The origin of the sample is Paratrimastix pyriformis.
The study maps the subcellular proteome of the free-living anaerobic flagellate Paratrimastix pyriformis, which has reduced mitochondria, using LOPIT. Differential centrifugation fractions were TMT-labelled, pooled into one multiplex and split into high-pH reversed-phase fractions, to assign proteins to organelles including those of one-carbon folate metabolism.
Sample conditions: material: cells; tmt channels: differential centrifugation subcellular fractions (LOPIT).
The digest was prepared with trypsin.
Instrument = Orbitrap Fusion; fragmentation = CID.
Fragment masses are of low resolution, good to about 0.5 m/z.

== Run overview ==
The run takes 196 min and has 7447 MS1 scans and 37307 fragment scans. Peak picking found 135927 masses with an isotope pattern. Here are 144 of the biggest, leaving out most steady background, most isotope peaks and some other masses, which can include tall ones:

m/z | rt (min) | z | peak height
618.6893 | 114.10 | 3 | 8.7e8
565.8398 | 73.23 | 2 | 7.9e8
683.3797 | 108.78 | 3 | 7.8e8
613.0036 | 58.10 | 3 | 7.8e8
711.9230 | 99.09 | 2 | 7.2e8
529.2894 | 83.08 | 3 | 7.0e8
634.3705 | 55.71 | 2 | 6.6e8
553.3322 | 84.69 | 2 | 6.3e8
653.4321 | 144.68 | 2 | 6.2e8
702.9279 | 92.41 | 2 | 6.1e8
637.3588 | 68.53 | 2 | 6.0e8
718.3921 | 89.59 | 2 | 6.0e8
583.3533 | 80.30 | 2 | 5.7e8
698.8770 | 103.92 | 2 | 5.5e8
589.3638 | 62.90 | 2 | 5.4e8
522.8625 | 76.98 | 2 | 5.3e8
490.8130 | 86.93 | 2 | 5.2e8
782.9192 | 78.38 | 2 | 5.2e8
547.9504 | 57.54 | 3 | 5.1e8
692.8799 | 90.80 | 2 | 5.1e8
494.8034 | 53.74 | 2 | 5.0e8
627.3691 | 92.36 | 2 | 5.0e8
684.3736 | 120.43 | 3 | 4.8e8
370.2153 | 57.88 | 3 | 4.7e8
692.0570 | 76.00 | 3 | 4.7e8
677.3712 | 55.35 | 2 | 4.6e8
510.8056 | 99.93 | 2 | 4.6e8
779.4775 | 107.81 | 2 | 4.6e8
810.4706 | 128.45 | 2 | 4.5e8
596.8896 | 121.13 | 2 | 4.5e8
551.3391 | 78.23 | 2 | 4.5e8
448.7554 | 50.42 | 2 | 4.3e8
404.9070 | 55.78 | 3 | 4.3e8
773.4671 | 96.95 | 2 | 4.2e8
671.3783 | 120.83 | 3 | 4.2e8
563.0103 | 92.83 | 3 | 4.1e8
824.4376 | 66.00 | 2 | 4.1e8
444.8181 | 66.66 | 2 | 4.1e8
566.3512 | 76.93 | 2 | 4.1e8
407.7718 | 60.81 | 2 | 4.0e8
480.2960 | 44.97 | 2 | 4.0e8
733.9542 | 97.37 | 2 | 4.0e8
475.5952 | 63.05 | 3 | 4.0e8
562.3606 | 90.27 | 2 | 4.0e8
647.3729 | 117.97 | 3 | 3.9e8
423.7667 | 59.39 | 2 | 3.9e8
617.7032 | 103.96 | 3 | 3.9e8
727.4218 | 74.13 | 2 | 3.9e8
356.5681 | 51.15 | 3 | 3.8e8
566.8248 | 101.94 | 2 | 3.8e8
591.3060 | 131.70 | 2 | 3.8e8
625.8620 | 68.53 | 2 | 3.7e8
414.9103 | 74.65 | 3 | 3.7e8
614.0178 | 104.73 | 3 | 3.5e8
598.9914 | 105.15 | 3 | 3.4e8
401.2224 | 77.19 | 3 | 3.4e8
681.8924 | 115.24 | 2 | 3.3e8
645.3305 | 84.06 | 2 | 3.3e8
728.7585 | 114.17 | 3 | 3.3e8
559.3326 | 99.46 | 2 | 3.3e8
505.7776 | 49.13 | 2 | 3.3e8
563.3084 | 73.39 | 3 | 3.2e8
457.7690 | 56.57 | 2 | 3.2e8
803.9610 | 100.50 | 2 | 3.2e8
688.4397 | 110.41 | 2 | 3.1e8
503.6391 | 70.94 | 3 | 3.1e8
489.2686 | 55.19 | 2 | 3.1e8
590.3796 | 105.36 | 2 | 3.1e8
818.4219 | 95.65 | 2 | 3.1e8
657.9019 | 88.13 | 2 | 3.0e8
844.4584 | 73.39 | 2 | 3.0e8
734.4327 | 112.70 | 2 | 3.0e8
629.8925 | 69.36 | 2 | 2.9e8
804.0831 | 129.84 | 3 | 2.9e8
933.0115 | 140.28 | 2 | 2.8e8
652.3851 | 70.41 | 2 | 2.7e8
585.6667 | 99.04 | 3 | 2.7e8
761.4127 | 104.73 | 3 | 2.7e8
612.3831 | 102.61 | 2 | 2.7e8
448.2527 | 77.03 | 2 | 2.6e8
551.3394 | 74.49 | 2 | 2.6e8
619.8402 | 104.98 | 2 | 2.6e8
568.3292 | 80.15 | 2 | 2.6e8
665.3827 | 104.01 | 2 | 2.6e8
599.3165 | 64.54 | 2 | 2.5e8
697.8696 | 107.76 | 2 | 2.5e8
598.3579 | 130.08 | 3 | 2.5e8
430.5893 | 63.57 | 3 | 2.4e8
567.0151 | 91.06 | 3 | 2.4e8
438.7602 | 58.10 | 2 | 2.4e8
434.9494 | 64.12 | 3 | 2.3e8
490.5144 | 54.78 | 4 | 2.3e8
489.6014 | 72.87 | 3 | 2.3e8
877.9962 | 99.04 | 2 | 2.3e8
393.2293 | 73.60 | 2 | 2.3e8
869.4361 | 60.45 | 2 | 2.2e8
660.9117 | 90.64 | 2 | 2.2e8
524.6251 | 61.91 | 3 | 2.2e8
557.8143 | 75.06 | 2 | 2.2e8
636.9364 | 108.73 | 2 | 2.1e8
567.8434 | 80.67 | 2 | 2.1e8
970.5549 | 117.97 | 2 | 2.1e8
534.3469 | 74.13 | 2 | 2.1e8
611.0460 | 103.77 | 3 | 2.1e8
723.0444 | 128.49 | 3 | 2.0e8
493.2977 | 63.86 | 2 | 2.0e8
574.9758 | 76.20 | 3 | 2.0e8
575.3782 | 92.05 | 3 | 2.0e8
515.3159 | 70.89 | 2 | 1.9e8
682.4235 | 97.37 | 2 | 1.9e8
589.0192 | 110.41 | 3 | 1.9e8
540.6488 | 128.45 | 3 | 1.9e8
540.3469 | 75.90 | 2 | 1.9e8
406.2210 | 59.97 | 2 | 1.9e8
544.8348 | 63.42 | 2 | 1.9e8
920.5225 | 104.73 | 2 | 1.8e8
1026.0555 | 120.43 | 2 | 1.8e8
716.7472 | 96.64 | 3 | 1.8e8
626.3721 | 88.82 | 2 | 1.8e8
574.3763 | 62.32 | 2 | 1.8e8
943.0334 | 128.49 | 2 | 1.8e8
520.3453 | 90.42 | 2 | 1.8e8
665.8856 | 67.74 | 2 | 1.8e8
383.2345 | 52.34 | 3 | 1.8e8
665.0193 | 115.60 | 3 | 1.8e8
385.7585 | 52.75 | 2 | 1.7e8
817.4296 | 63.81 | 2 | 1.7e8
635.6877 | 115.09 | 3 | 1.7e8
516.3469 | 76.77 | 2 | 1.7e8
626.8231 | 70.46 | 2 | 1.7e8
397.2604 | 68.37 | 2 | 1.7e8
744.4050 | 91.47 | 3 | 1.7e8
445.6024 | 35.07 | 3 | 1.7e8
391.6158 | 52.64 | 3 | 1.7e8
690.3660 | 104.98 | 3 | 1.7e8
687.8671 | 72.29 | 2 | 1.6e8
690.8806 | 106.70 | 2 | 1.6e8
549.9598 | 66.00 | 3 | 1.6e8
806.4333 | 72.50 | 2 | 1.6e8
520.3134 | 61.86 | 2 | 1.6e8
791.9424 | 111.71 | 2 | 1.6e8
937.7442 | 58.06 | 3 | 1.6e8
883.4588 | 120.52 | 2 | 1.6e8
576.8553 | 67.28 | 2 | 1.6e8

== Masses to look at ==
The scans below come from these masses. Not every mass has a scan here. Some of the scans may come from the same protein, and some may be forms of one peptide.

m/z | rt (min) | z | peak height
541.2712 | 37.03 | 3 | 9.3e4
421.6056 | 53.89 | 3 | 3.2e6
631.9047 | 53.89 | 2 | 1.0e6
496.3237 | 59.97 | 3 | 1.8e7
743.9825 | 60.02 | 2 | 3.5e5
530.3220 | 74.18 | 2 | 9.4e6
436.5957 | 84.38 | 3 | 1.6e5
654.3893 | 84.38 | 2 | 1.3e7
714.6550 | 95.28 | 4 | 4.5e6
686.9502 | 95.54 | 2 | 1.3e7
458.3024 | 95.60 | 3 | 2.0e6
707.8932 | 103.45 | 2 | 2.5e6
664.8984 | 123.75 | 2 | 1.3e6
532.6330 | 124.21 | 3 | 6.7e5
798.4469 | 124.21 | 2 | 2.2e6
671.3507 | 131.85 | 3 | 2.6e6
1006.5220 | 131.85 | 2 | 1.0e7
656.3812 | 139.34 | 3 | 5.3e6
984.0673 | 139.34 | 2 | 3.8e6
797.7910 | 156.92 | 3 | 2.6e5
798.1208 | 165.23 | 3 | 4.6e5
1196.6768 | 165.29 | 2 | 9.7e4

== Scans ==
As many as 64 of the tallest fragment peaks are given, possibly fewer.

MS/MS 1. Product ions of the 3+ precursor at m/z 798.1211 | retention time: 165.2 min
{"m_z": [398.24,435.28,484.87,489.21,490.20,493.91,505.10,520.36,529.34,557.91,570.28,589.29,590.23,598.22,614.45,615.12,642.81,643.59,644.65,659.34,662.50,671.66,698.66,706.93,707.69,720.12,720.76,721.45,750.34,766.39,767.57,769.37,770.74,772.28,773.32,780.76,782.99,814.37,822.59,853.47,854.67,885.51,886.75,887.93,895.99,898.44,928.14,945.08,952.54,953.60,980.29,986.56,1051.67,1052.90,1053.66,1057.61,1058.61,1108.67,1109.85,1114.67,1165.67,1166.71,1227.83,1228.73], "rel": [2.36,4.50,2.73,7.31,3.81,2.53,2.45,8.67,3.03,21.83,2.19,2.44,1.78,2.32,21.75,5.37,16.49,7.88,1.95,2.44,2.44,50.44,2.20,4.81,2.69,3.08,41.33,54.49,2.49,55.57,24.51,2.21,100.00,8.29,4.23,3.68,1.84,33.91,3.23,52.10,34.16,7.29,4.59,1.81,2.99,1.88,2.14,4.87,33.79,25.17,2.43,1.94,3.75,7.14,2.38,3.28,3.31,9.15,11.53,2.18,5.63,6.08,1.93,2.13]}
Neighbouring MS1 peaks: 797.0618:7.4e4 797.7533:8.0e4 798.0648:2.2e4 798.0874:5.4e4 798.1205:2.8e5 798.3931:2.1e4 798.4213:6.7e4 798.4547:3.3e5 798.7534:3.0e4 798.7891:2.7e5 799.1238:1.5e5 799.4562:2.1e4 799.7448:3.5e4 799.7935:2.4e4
Ion assignments: [(435.28, "y3"), (557.91, "b10++"), (614.45, "b11++"), (642.81, "b12++"), (659.34, "b5"), (671.66, "b13++"), (720.76, "b14++"), (766.39, "y6"), (767.57, "y6 isotope"), (770.74, "b15++"), (772.28, "b6"), (773.32, "b6 isotope"), (814.37, "b16++"), (853.47, "y7"), (885.51, "b7"), (952.54, "y8"), (953.60, "y8 isotope"), (986.56, "b8"), (1051.67, "y9"), (1057.61, "b9"), (1108.67, "y10"), (1109.85, "b21++"), (1114.67, "b10"), (1165.67, "y11")]
Assignment: (tmt)-SAN(deam)GVILTAGLGGVVSPAYFLR
P(correct): 90%

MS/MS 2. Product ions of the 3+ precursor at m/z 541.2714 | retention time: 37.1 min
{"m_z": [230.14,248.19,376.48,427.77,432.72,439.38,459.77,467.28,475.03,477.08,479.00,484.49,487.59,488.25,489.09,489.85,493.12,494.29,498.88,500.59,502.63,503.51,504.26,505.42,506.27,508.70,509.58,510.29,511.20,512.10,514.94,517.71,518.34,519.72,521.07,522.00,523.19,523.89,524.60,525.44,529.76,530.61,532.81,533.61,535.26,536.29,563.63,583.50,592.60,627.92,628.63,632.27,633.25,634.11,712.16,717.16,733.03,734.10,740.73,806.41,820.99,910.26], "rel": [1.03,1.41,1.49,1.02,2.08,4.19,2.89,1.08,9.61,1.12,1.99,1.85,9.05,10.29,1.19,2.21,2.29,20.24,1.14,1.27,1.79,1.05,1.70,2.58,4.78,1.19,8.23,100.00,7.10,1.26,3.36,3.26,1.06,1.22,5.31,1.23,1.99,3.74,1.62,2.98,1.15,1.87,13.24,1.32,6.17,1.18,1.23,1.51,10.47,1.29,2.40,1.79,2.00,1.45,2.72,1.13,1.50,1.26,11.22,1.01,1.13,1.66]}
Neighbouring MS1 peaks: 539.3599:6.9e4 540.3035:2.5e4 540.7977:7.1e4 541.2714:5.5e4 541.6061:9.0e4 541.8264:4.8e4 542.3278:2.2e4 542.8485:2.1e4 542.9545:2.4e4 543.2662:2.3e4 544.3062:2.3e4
Ion assignments: none made
Assignment: unknown

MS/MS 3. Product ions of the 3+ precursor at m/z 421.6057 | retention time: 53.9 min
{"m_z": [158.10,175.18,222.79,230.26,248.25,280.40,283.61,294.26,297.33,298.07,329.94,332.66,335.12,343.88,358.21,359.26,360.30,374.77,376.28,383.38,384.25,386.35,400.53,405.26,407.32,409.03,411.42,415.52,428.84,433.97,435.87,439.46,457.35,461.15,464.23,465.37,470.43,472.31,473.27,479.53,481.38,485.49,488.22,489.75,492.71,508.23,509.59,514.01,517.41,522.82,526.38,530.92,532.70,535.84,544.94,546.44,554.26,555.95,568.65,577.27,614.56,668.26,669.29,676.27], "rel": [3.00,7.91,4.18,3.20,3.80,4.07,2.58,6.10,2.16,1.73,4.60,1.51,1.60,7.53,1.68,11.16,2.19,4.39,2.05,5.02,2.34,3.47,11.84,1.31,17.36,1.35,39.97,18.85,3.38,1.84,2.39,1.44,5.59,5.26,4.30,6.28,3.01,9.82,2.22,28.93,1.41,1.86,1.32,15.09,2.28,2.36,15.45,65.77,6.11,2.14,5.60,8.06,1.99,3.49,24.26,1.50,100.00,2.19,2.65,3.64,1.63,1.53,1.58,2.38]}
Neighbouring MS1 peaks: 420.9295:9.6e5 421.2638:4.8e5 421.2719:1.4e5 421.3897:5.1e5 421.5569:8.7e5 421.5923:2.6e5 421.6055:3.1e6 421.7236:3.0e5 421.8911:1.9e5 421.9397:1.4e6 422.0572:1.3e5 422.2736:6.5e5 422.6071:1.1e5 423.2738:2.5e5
Ion assignments: [(175.18, "y1"), (400.53, "b3++"), (407.32, "y3"), (464.23, "y4"), (479.53, "b5++"), (544.94, "b6++"), (577.27, "y5")]
Assignment: (tmt)-K(tmt)VIGTMR
P(correct): 99%

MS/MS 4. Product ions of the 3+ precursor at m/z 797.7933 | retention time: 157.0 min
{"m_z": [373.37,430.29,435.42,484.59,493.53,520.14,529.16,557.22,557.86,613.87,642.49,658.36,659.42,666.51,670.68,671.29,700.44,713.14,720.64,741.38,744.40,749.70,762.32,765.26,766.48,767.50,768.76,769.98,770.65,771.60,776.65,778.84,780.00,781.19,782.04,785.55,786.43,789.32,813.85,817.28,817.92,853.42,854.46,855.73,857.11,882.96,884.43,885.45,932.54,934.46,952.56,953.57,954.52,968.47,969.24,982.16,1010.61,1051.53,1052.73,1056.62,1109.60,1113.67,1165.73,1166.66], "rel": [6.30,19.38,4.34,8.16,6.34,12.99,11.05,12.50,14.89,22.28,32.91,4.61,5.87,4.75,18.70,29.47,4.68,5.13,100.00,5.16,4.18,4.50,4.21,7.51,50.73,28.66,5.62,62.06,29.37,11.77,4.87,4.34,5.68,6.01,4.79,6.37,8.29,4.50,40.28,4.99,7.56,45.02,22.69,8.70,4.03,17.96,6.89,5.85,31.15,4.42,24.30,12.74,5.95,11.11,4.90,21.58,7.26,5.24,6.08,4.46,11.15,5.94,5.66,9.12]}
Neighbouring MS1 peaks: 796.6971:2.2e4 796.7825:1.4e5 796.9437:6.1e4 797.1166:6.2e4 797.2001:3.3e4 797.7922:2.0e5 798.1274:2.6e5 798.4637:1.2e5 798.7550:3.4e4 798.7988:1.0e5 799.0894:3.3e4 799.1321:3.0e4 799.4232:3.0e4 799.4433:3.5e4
Against scan 1, the neutral mass is about 0.98 Da lighter. Recurring here: that scan's b14++, b21++, y3, y6, y7, y8, y9 and y11.
Ion assignments: [(435.42, "y3"), (613.87, "b11++"), (642.49, "b12++"), (658.36, "b5"), (671.29, "b13++"), (720.64, "b14++"), (766.48, "y6"), (767.50, "y6 isotope"), (769.98, "b15++"), (813.85, "b16++"), (853.42, "y7"), (854.46, "y7 isotope"), (884.43, "b7"), (934.46, "y8-H2O"), (952.56, "y8"), (953.57, "y8 isotope"), (968.47, "b8-NH3"), (1051.53, "y9"), (1052.73, "b20++"), (1056.62, "b9"), (1109.60, "b21++"), (1113.67, "b10"), (1165.73, "y11")]
Assignment: (tmt)-SANGVILTAGLGGVVSPAYFLR
P(correct): 99%

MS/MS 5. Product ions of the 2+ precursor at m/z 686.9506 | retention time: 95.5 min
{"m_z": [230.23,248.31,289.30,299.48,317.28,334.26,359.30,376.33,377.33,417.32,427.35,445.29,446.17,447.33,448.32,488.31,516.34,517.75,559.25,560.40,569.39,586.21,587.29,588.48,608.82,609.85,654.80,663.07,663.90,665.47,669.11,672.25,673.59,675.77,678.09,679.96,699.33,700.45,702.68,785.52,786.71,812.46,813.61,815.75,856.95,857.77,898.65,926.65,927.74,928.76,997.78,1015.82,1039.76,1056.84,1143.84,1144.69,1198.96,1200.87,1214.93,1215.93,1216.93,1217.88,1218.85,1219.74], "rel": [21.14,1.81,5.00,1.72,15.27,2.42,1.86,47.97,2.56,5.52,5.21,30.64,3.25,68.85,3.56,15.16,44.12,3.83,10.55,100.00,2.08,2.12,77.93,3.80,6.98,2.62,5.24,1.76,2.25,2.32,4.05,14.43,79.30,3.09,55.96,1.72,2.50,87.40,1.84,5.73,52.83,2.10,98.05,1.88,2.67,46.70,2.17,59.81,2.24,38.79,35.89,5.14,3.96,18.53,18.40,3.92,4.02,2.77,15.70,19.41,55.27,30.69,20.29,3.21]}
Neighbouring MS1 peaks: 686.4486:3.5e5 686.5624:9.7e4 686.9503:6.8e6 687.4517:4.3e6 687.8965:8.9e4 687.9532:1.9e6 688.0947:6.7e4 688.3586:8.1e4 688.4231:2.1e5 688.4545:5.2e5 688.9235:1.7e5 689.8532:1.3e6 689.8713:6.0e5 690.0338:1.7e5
Ion assignments: [(289.30, "a1"), (317.28, "b1"), (359.30, "y1-NH3"), (376.33, "y1"), (377.33, "y1 isotope"), (417.32, "a2"), (427.35, "b2-H2O"), (445.29, "b2"), (446.17, "b2 isotope"), (447.33, "y2"), (448.32, "y2 isotope"), (488.31, "a3"), (516.34, "b3"), (560.40, "y3"), (569.39, "b4-H2O"), (587.29, "b4"), (588.48, "b4 isotope"), (673.59, "y4"), (678.09, "precursor-H2O++"), (700.45, "b5"), (785.52, "a6"), (786.71, "y5"), (813.61, "b6"), (857.77, "y6"), (898.65, "a7"), (926.65, "b7"), (927.74, "b7 isotope"), (928.76, "y7"), (997.78, "b8"), (1039.76, "y8-NH3"), (1056.84, "y8")]
Assignment: (tmt)-SQAALILAK(tmt)
P(correct): 99%

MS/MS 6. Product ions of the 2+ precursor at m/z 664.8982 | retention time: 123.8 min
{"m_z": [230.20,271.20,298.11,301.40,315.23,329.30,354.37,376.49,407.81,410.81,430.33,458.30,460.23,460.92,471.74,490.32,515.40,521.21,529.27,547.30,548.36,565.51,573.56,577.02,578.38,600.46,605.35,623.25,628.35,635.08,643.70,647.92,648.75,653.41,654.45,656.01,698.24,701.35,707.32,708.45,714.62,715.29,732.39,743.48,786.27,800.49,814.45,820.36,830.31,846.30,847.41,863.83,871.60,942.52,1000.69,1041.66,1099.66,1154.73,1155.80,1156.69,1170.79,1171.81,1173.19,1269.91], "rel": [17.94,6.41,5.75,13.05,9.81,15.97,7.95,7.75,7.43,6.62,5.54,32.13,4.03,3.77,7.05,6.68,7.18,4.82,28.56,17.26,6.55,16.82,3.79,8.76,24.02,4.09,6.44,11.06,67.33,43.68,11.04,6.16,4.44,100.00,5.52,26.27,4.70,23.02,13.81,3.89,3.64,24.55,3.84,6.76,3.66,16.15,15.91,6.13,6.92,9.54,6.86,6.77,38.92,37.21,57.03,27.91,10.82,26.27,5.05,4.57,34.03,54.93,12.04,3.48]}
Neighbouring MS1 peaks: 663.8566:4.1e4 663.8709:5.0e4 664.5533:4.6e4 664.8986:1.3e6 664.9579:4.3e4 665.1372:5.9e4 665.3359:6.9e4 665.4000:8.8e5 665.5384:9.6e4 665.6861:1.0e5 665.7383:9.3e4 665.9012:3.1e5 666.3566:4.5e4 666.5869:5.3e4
Ion assignments: [(271.20, "y2-NH3"), (301.40, "a1"), (329.30, "b1"), (430.33, "a2"), (458.30, "b2"), (515.40, "y4"), (529.27, "b3"), (600.46, "a4"), (628.35, "b4"), (656.01, "precursor-H2O++"), (701.35, "y5"), (800.49, "y6"), (814.45, "b5"), (871.60, "y7"), (942.52, "b6"), (1000.69, "y8"), (1041.66, "b7"), (1154.73, "b8"), (1155.80, "b8 isotope")]
Assignment: (tmt)-VEAVWQVLR
P(correct): 99%

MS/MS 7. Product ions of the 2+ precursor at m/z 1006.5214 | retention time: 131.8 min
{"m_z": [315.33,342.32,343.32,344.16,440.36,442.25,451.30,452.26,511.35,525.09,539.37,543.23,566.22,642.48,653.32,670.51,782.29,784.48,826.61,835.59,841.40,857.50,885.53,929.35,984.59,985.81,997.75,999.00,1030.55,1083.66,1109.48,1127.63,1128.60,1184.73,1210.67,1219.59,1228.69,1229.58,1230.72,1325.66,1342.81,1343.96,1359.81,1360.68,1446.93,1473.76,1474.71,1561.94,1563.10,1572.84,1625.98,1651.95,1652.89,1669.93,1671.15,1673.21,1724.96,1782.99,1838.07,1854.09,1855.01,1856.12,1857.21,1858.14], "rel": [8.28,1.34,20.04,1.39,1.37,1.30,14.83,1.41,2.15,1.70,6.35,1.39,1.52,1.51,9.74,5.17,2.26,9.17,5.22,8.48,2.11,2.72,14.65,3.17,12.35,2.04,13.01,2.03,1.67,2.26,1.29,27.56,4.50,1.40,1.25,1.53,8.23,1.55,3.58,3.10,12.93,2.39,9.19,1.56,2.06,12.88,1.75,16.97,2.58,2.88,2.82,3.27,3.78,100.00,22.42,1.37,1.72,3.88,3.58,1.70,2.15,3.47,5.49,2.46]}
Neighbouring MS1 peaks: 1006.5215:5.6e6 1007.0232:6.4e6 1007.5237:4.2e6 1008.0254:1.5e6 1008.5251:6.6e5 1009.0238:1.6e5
Ion assignments: [(315.33, "a1"), (343.32, "b1"), (440.36, "b2"), (451.30, "y3"), (452.26, "y3 isotope"), (511.35, "a3"), (539.37, "b3"), (653.32, "y5"), (670.51, "b4"), (782.29, "y6"), (784.48, "b5"), (826.61, "y14-H2O++"), (835.59, "y14++"), (857.50, "a6"), (885.53, "b6"), (929.35, "y7"), (997.75, "precursor-H2O++"), (1083.66, "b8"), (1127.63, "y9"), (1128.60, "y9 isotope"), (1210.67, "y10-H2O"), (1228.69, "y10"), (1229.58, "y10 isotope"), (1230.72, "b9"), (1325.66, "y11-NH3"), (1342.81, "y11 or b10-NH3"), (1359.81, "b10"), (1360.68, "b10 isotope"), (1446.93, "b11"), (1473.76, "y12"), (1474.71, "y12 isotope"), (1561.94, "b12"), (1563.10, "b12 isotope"), (1572.84, "y13"), (1651.95, "y14-H2O"), (1652.89, "y14-NH3"), (1669.93, "y14"), (1724.96, "b13"), (1838.07, "b14")]
Assignment: (tmt)-LPVMNTPTFESDYLR
P(correct): 99%

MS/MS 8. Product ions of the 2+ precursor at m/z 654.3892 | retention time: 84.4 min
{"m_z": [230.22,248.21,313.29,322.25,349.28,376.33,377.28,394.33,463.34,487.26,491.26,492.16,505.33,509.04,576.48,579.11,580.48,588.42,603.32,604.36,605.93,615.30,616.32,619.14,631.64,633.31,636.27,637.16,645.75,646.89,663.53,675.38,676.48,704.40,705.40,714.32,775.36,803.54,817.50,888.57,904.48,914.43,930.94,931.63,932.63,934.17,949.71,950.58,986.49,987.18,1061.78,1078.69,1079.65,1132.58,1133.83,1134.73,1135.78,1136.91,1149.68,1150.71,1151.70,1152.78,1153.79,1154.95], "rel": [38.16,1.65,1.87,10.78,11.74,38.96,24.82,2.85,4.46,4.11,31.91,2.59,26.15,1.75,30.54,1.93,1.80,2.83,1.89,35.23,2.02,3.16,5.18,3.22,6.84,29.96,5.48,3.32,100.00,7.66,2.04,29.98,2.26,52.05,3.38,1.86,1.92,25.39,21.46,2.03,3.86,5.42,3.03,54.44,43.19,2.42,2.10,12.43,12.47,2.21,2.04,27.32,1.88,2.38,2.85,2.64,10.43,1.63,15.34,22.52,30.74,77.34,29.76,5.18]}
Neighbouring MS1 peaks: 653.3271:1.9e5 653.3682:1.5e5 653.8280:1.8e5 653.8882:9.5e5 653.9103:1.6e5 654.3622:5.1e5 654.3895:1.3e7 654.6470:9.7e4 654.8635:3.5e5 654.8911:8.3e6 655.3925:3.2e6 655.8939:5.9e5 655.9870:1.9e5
Ion assignments: [(349.28, "a1"), (376.33, "y1"), (377.28, "b1"), (463.34, "a2"), (487.26, "y2-H2O"), (491.26, "b2"), (492.16, "b2 isotope"), (505.33, "y2"), (576.48, "a3"), (604.36, "b3"), (615.30, "y3-H2O"), (616.32, "y3-NH3"), (633.31, "y3"), (645.75, "precursor-H2O++"), (675.38, "b4"), (676.48, "b4 isotope"), (704.40, "y4"), (705.40, "y4 isotope"), (803.54, "b5"), (817.50, "y5"), (904.48, "a6"), (931.63, "y6")]
Assignment: (tmt)-FNLAQEK(tmt)
P(correct): 99%

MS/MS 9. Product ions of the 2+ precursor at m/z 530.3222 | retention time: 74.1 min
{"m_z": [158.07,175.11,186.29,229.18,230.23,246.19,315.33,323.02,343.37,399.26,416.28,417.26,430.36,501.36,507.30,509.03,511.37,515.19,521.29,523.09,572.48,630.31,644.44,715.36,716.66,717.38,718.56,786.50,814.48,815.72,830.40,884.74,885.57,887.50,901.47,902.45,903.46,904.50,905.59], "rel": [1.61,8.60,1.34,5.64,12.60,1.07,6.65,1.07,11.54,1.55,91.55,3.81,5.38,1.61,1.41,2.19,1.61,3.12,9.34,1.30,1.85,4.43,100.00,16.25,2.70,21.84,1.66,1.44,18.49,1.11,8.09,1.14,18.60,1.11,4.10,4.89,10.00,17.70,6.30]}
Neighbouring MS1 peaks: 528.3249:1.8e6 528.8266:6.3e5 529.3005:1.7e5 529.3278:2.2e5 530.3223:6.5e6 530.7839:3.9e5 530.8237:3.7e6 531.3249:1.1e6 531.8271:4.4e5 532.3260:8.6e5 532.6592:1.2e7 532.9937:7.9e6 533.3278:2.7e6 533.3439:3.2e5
Ion assignments: [(175.11, "y1"), (229.18, "y2-NH3"), (246.19, "y2"), (315.33, "a1"), (343.37, "b1"), (416.28, "y4"), (417.26, "y4 isotope"), (430.36, "b2"), (501.36, "a3"), (511.37, "b3-H2O"), (521.29, "precursor-H2O++"), (630.31, "y6"), (644.44, "b4"), (715.36, "b5"), (717.38, "y7"), (718.56, "y7 isotope"), (814.48, "b6"), (885.57, "b7")]
Assignment: (tmt)-ISVDAVAR
P(correct): 99%

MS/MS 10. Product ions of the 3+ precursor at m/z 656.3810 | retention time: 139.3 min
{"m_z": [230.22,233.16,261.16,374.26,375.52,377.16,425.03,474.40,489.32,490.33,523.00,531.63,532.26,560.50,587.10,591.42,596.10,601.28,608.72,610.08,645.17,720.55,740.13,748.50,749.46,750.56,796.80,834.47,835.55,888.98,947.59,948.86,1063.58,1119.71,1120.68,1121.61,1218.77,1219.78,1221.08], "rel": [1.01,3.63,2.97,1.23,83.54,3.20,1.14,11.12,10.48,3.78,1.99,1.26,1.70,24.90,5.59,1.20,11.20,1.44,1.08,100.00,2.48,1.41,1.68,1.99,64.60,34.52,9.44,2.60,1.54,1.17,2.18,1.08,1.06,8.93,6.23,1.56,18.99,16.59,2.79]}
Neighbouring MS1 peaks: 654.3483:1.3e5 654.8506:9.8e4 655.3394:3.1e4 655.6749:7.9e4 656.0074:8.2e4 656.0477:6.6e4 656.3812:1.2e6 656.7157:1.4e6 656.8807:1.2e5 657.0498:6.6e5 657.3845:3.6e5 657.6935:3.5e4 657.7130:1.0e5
Ion assignments: [(375.52, "y4++"), (377.16, "b1"), (474.40, "b6++"), (489.32, "y2"), (490.33, "y2 isotope"), (560.50, "b8++"), (591.42, "b3"), (610.08, "b9++"), (749.46, "y4"), (750.56, "y4 isotope"), (796.80, "b12++"), (834.47, "b5"), (835.55, "b5 isotope"), (947.59, "b6"), (1119.71, "b8"), (1120.68, "b8 isotope"), (1218.77, "b9"), (1219.78, "b9 isotope")]
Assignment: (tmt)-FTIENIDGVPYIK(tmt)
P(correct): 99%

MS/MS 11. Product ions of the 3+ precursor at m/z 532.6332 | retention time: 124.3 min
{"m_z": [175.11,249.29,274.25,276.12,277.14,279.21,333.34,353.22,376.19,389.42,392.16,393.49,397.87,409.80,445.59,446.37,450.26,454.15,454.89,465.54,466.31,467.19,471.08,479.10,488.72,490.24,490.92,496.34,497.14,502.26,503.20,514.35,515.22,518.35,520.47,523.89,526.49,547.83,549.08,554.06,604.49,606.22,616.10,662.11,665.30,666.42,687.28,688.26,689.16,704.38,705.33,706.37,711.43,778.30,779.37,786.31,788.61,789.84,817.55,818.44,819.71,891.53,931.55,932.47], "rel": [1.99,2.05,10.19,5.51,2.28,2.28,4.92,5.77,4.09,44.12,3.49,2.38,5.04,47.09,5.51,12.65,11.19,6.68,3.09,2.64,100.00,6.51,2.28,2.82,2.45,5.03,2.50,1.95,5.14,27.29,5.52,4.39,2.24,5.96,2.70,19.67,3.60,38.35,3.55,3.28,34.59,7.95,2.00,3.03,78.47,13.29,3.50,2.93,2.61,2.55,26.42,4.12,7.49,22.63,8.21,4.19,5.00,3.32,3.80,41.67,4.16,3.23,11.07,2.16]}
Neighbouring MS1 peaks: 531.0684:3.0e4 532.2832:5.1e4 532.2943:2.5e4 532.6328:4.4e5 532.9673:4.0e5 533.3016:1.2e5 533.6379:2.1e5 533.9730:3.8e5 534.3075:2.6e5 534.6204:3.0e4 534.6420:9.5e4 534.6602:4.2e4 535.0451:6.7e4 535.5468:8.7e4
Ion assignments: [(175.11, "y1"), (274.25, "y2"), (376.19, "a2"), (389.42, "y6++ or y3"), (409.80, "b6++"), (446.37, "y7++"), (466.31, "b7++"), (502.26, "y4"), (503.20, "y4 isotope"), (547.83, "b8++"), (604.49, "b9++"), (606.22, "b4"), (665.30, "y5"), (666.42, "y5 isotope"), (687.28, "b5-H2O"), (705.33, "b5"), (706.37, "b5 isotope"), (711.43, "b11++"), (778.30, "y6"), (779.37, "y6 isotope"), (818.44, "b6"), (891.53, "y7"), (931.55, "b7"), (932.47, "b7 isotope")]
Assignment: (tmt)-SSSDVLIYLDVR
P(correct): 99%

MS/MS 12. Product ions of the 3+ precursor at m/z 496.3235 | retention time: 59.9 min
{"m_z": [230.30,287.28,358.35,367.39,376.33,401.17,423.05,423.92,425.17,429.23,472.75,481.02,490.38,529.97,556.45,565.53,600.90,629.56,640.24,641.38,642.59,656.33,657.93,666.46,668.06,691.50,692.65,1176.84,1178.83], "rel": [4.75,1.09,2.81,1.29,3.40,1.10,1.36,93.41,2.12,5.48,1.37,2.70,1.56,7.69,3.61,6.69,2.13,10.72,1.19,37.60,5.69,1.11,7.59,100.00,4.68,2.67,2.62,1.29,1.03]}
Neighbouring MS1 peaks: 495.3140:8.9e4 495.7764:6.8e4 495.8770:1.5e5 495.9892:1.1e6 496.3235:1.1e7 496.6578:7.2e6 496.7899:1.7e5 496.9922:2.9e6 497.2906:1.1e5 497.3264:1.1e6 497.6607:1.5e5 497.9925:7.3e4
Ion assignments: [(287.28, "b1"), (376.33, "y1"), (423.92, "y3++"), (429.23, "b3"), (529.97, "y5++"), (565.53, "y6++"), (600.90, "y7++"), (641.38, "b5")]
Assignment: (tmt)-GAAPDLK(tmt)K(tmt)
P(correct): 99%

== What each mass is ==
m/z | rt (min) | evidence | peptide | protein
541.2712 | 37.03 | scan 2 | unassigned | -
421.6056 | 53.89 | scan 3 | (tmt)-K(tmt)VIGTMR | Small nuclear ribonucleoprotein G (A0ABQ8UKH3)
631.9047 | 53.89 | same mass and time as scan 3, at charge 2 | (tmt)-K(tmt)VIGTMR | Small nuclear ribonucleoprotein G (A0ABQ8UKH3)
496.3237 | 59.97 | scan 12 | (tmt)-GAAPDLK(tmt)K(tmt) | Small nuclear ribonucleoprotein G (A0ABQ8UKH3)
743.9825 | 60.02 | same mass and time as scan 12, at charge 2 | (tmt)-GAAPDLK(tmt)K(tmt) | Small nuclear ribonucleoprotein G (A0ABQ8UKH3)
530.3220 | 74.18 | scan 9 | (tmt)-ISVDAVAR | COP9 signalosome complex subunit 6 (A0ABQ8U741)
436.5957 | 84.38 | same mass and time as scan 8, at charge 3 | (tmt)-FNLAQEK(tmt) | COP9 signalosome complex subunit 6 (A0ABQ8U741)
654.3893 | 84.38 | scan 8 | (tmt)-FNLAQEK(tmt) | COP9 signalosome complex subunit 6 (A0ABQ8U741)
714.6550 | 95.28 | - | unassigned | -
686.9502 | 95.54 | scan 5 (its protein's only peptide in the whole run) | (tmt)-SQAALILAK(tmt) | Ubiquitin-conjugating enzyme E2 7 (A0ABQ8URL3) (rests on one peptide)
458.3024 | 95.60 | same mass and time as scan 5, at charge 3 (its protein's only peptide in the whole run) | (tmt)-SQAALILAK(tmt) | Ubiquitin-conjugating enzyme E2 7 (A0ABQ8URL3) (rests on one peptide)
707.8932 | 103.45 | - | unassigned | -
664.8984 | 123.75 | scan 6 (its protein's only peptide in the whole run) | (tmt)-VEAVWQVLR | Mitochondrial Rho GTPase 1 (A0ABQ8UR30) (rests on one peptide)
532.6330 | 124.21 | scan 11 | (tmt)-SSSDVLIYLDVR | 2'-phosphotransferase (A0ABQ8V0V5)
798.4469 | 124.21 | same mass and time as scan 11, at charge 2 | (tmt)-SSSDVLIYLDVR | 2'-phosphotransferase (A0ABQ8V0V5)
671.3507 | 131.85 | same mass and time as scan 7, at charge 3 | (tmt)-LPVMNTPTFESDYLR | COP9 signalosome complex subunit 6 (A0ABQ8U741)
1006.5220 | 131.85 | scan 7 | (tmt)-LPVMNTPTFESDYLR | COP9 signalosome complex subunit 6 (A0ABQ8U741)
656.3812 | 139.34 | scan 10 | (tmt)-FTIENIDGVPYIK(tmt) | 2'-phosphotransferase (A0ABQ8V0V5)
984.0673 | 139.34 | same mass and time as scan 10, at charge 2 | (tmt)-FTIENIDGVPYIK(tmt) | 2'-phosphotransferase (A0ABQ8V0V5)
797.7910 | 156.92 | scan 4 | (tmt)-SANGVILTAGLGGVVSPAYFLR | 2'-phosphotransferase (A0ABQ8V0V5)
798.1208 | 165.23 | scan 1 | (tmt)-SAN(deam)GVILTAGLGGVVSPAYFLR | 2'-phosphotransferase (A0ABQ8V0V5)
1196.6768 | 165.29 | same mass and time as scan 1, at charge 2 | (tmt)-SAN(deam)GVILTAGLGGVVSPAYFLR | 2'-phosphotransferase (A0ABQ8V0V5)

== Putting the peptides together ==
- Scans 1, 4, 10 and 11: 3 peptides of 2'-phosphotransferase (PAPYR_717, A0ABQ8V0V5). These scans cover residues 74-86, 154-165 and 177-198 of its 216 residues.
- Scans 3 and 12: 2 peptides of Small nuclear ribonucleoprotein G (PAPYR_4105, A0ABQ8UKH3). These scans cover residues 6-13 and 28-34 of its 79 residues.
- Scans 7, 8 and 9: 3 peptides of COP9 signalosome complex subunit 6 (PAPYR_9904, A0ABQ8U741). These scans cover residues 166-173, 230-244 and 272-278 of its 291 residues.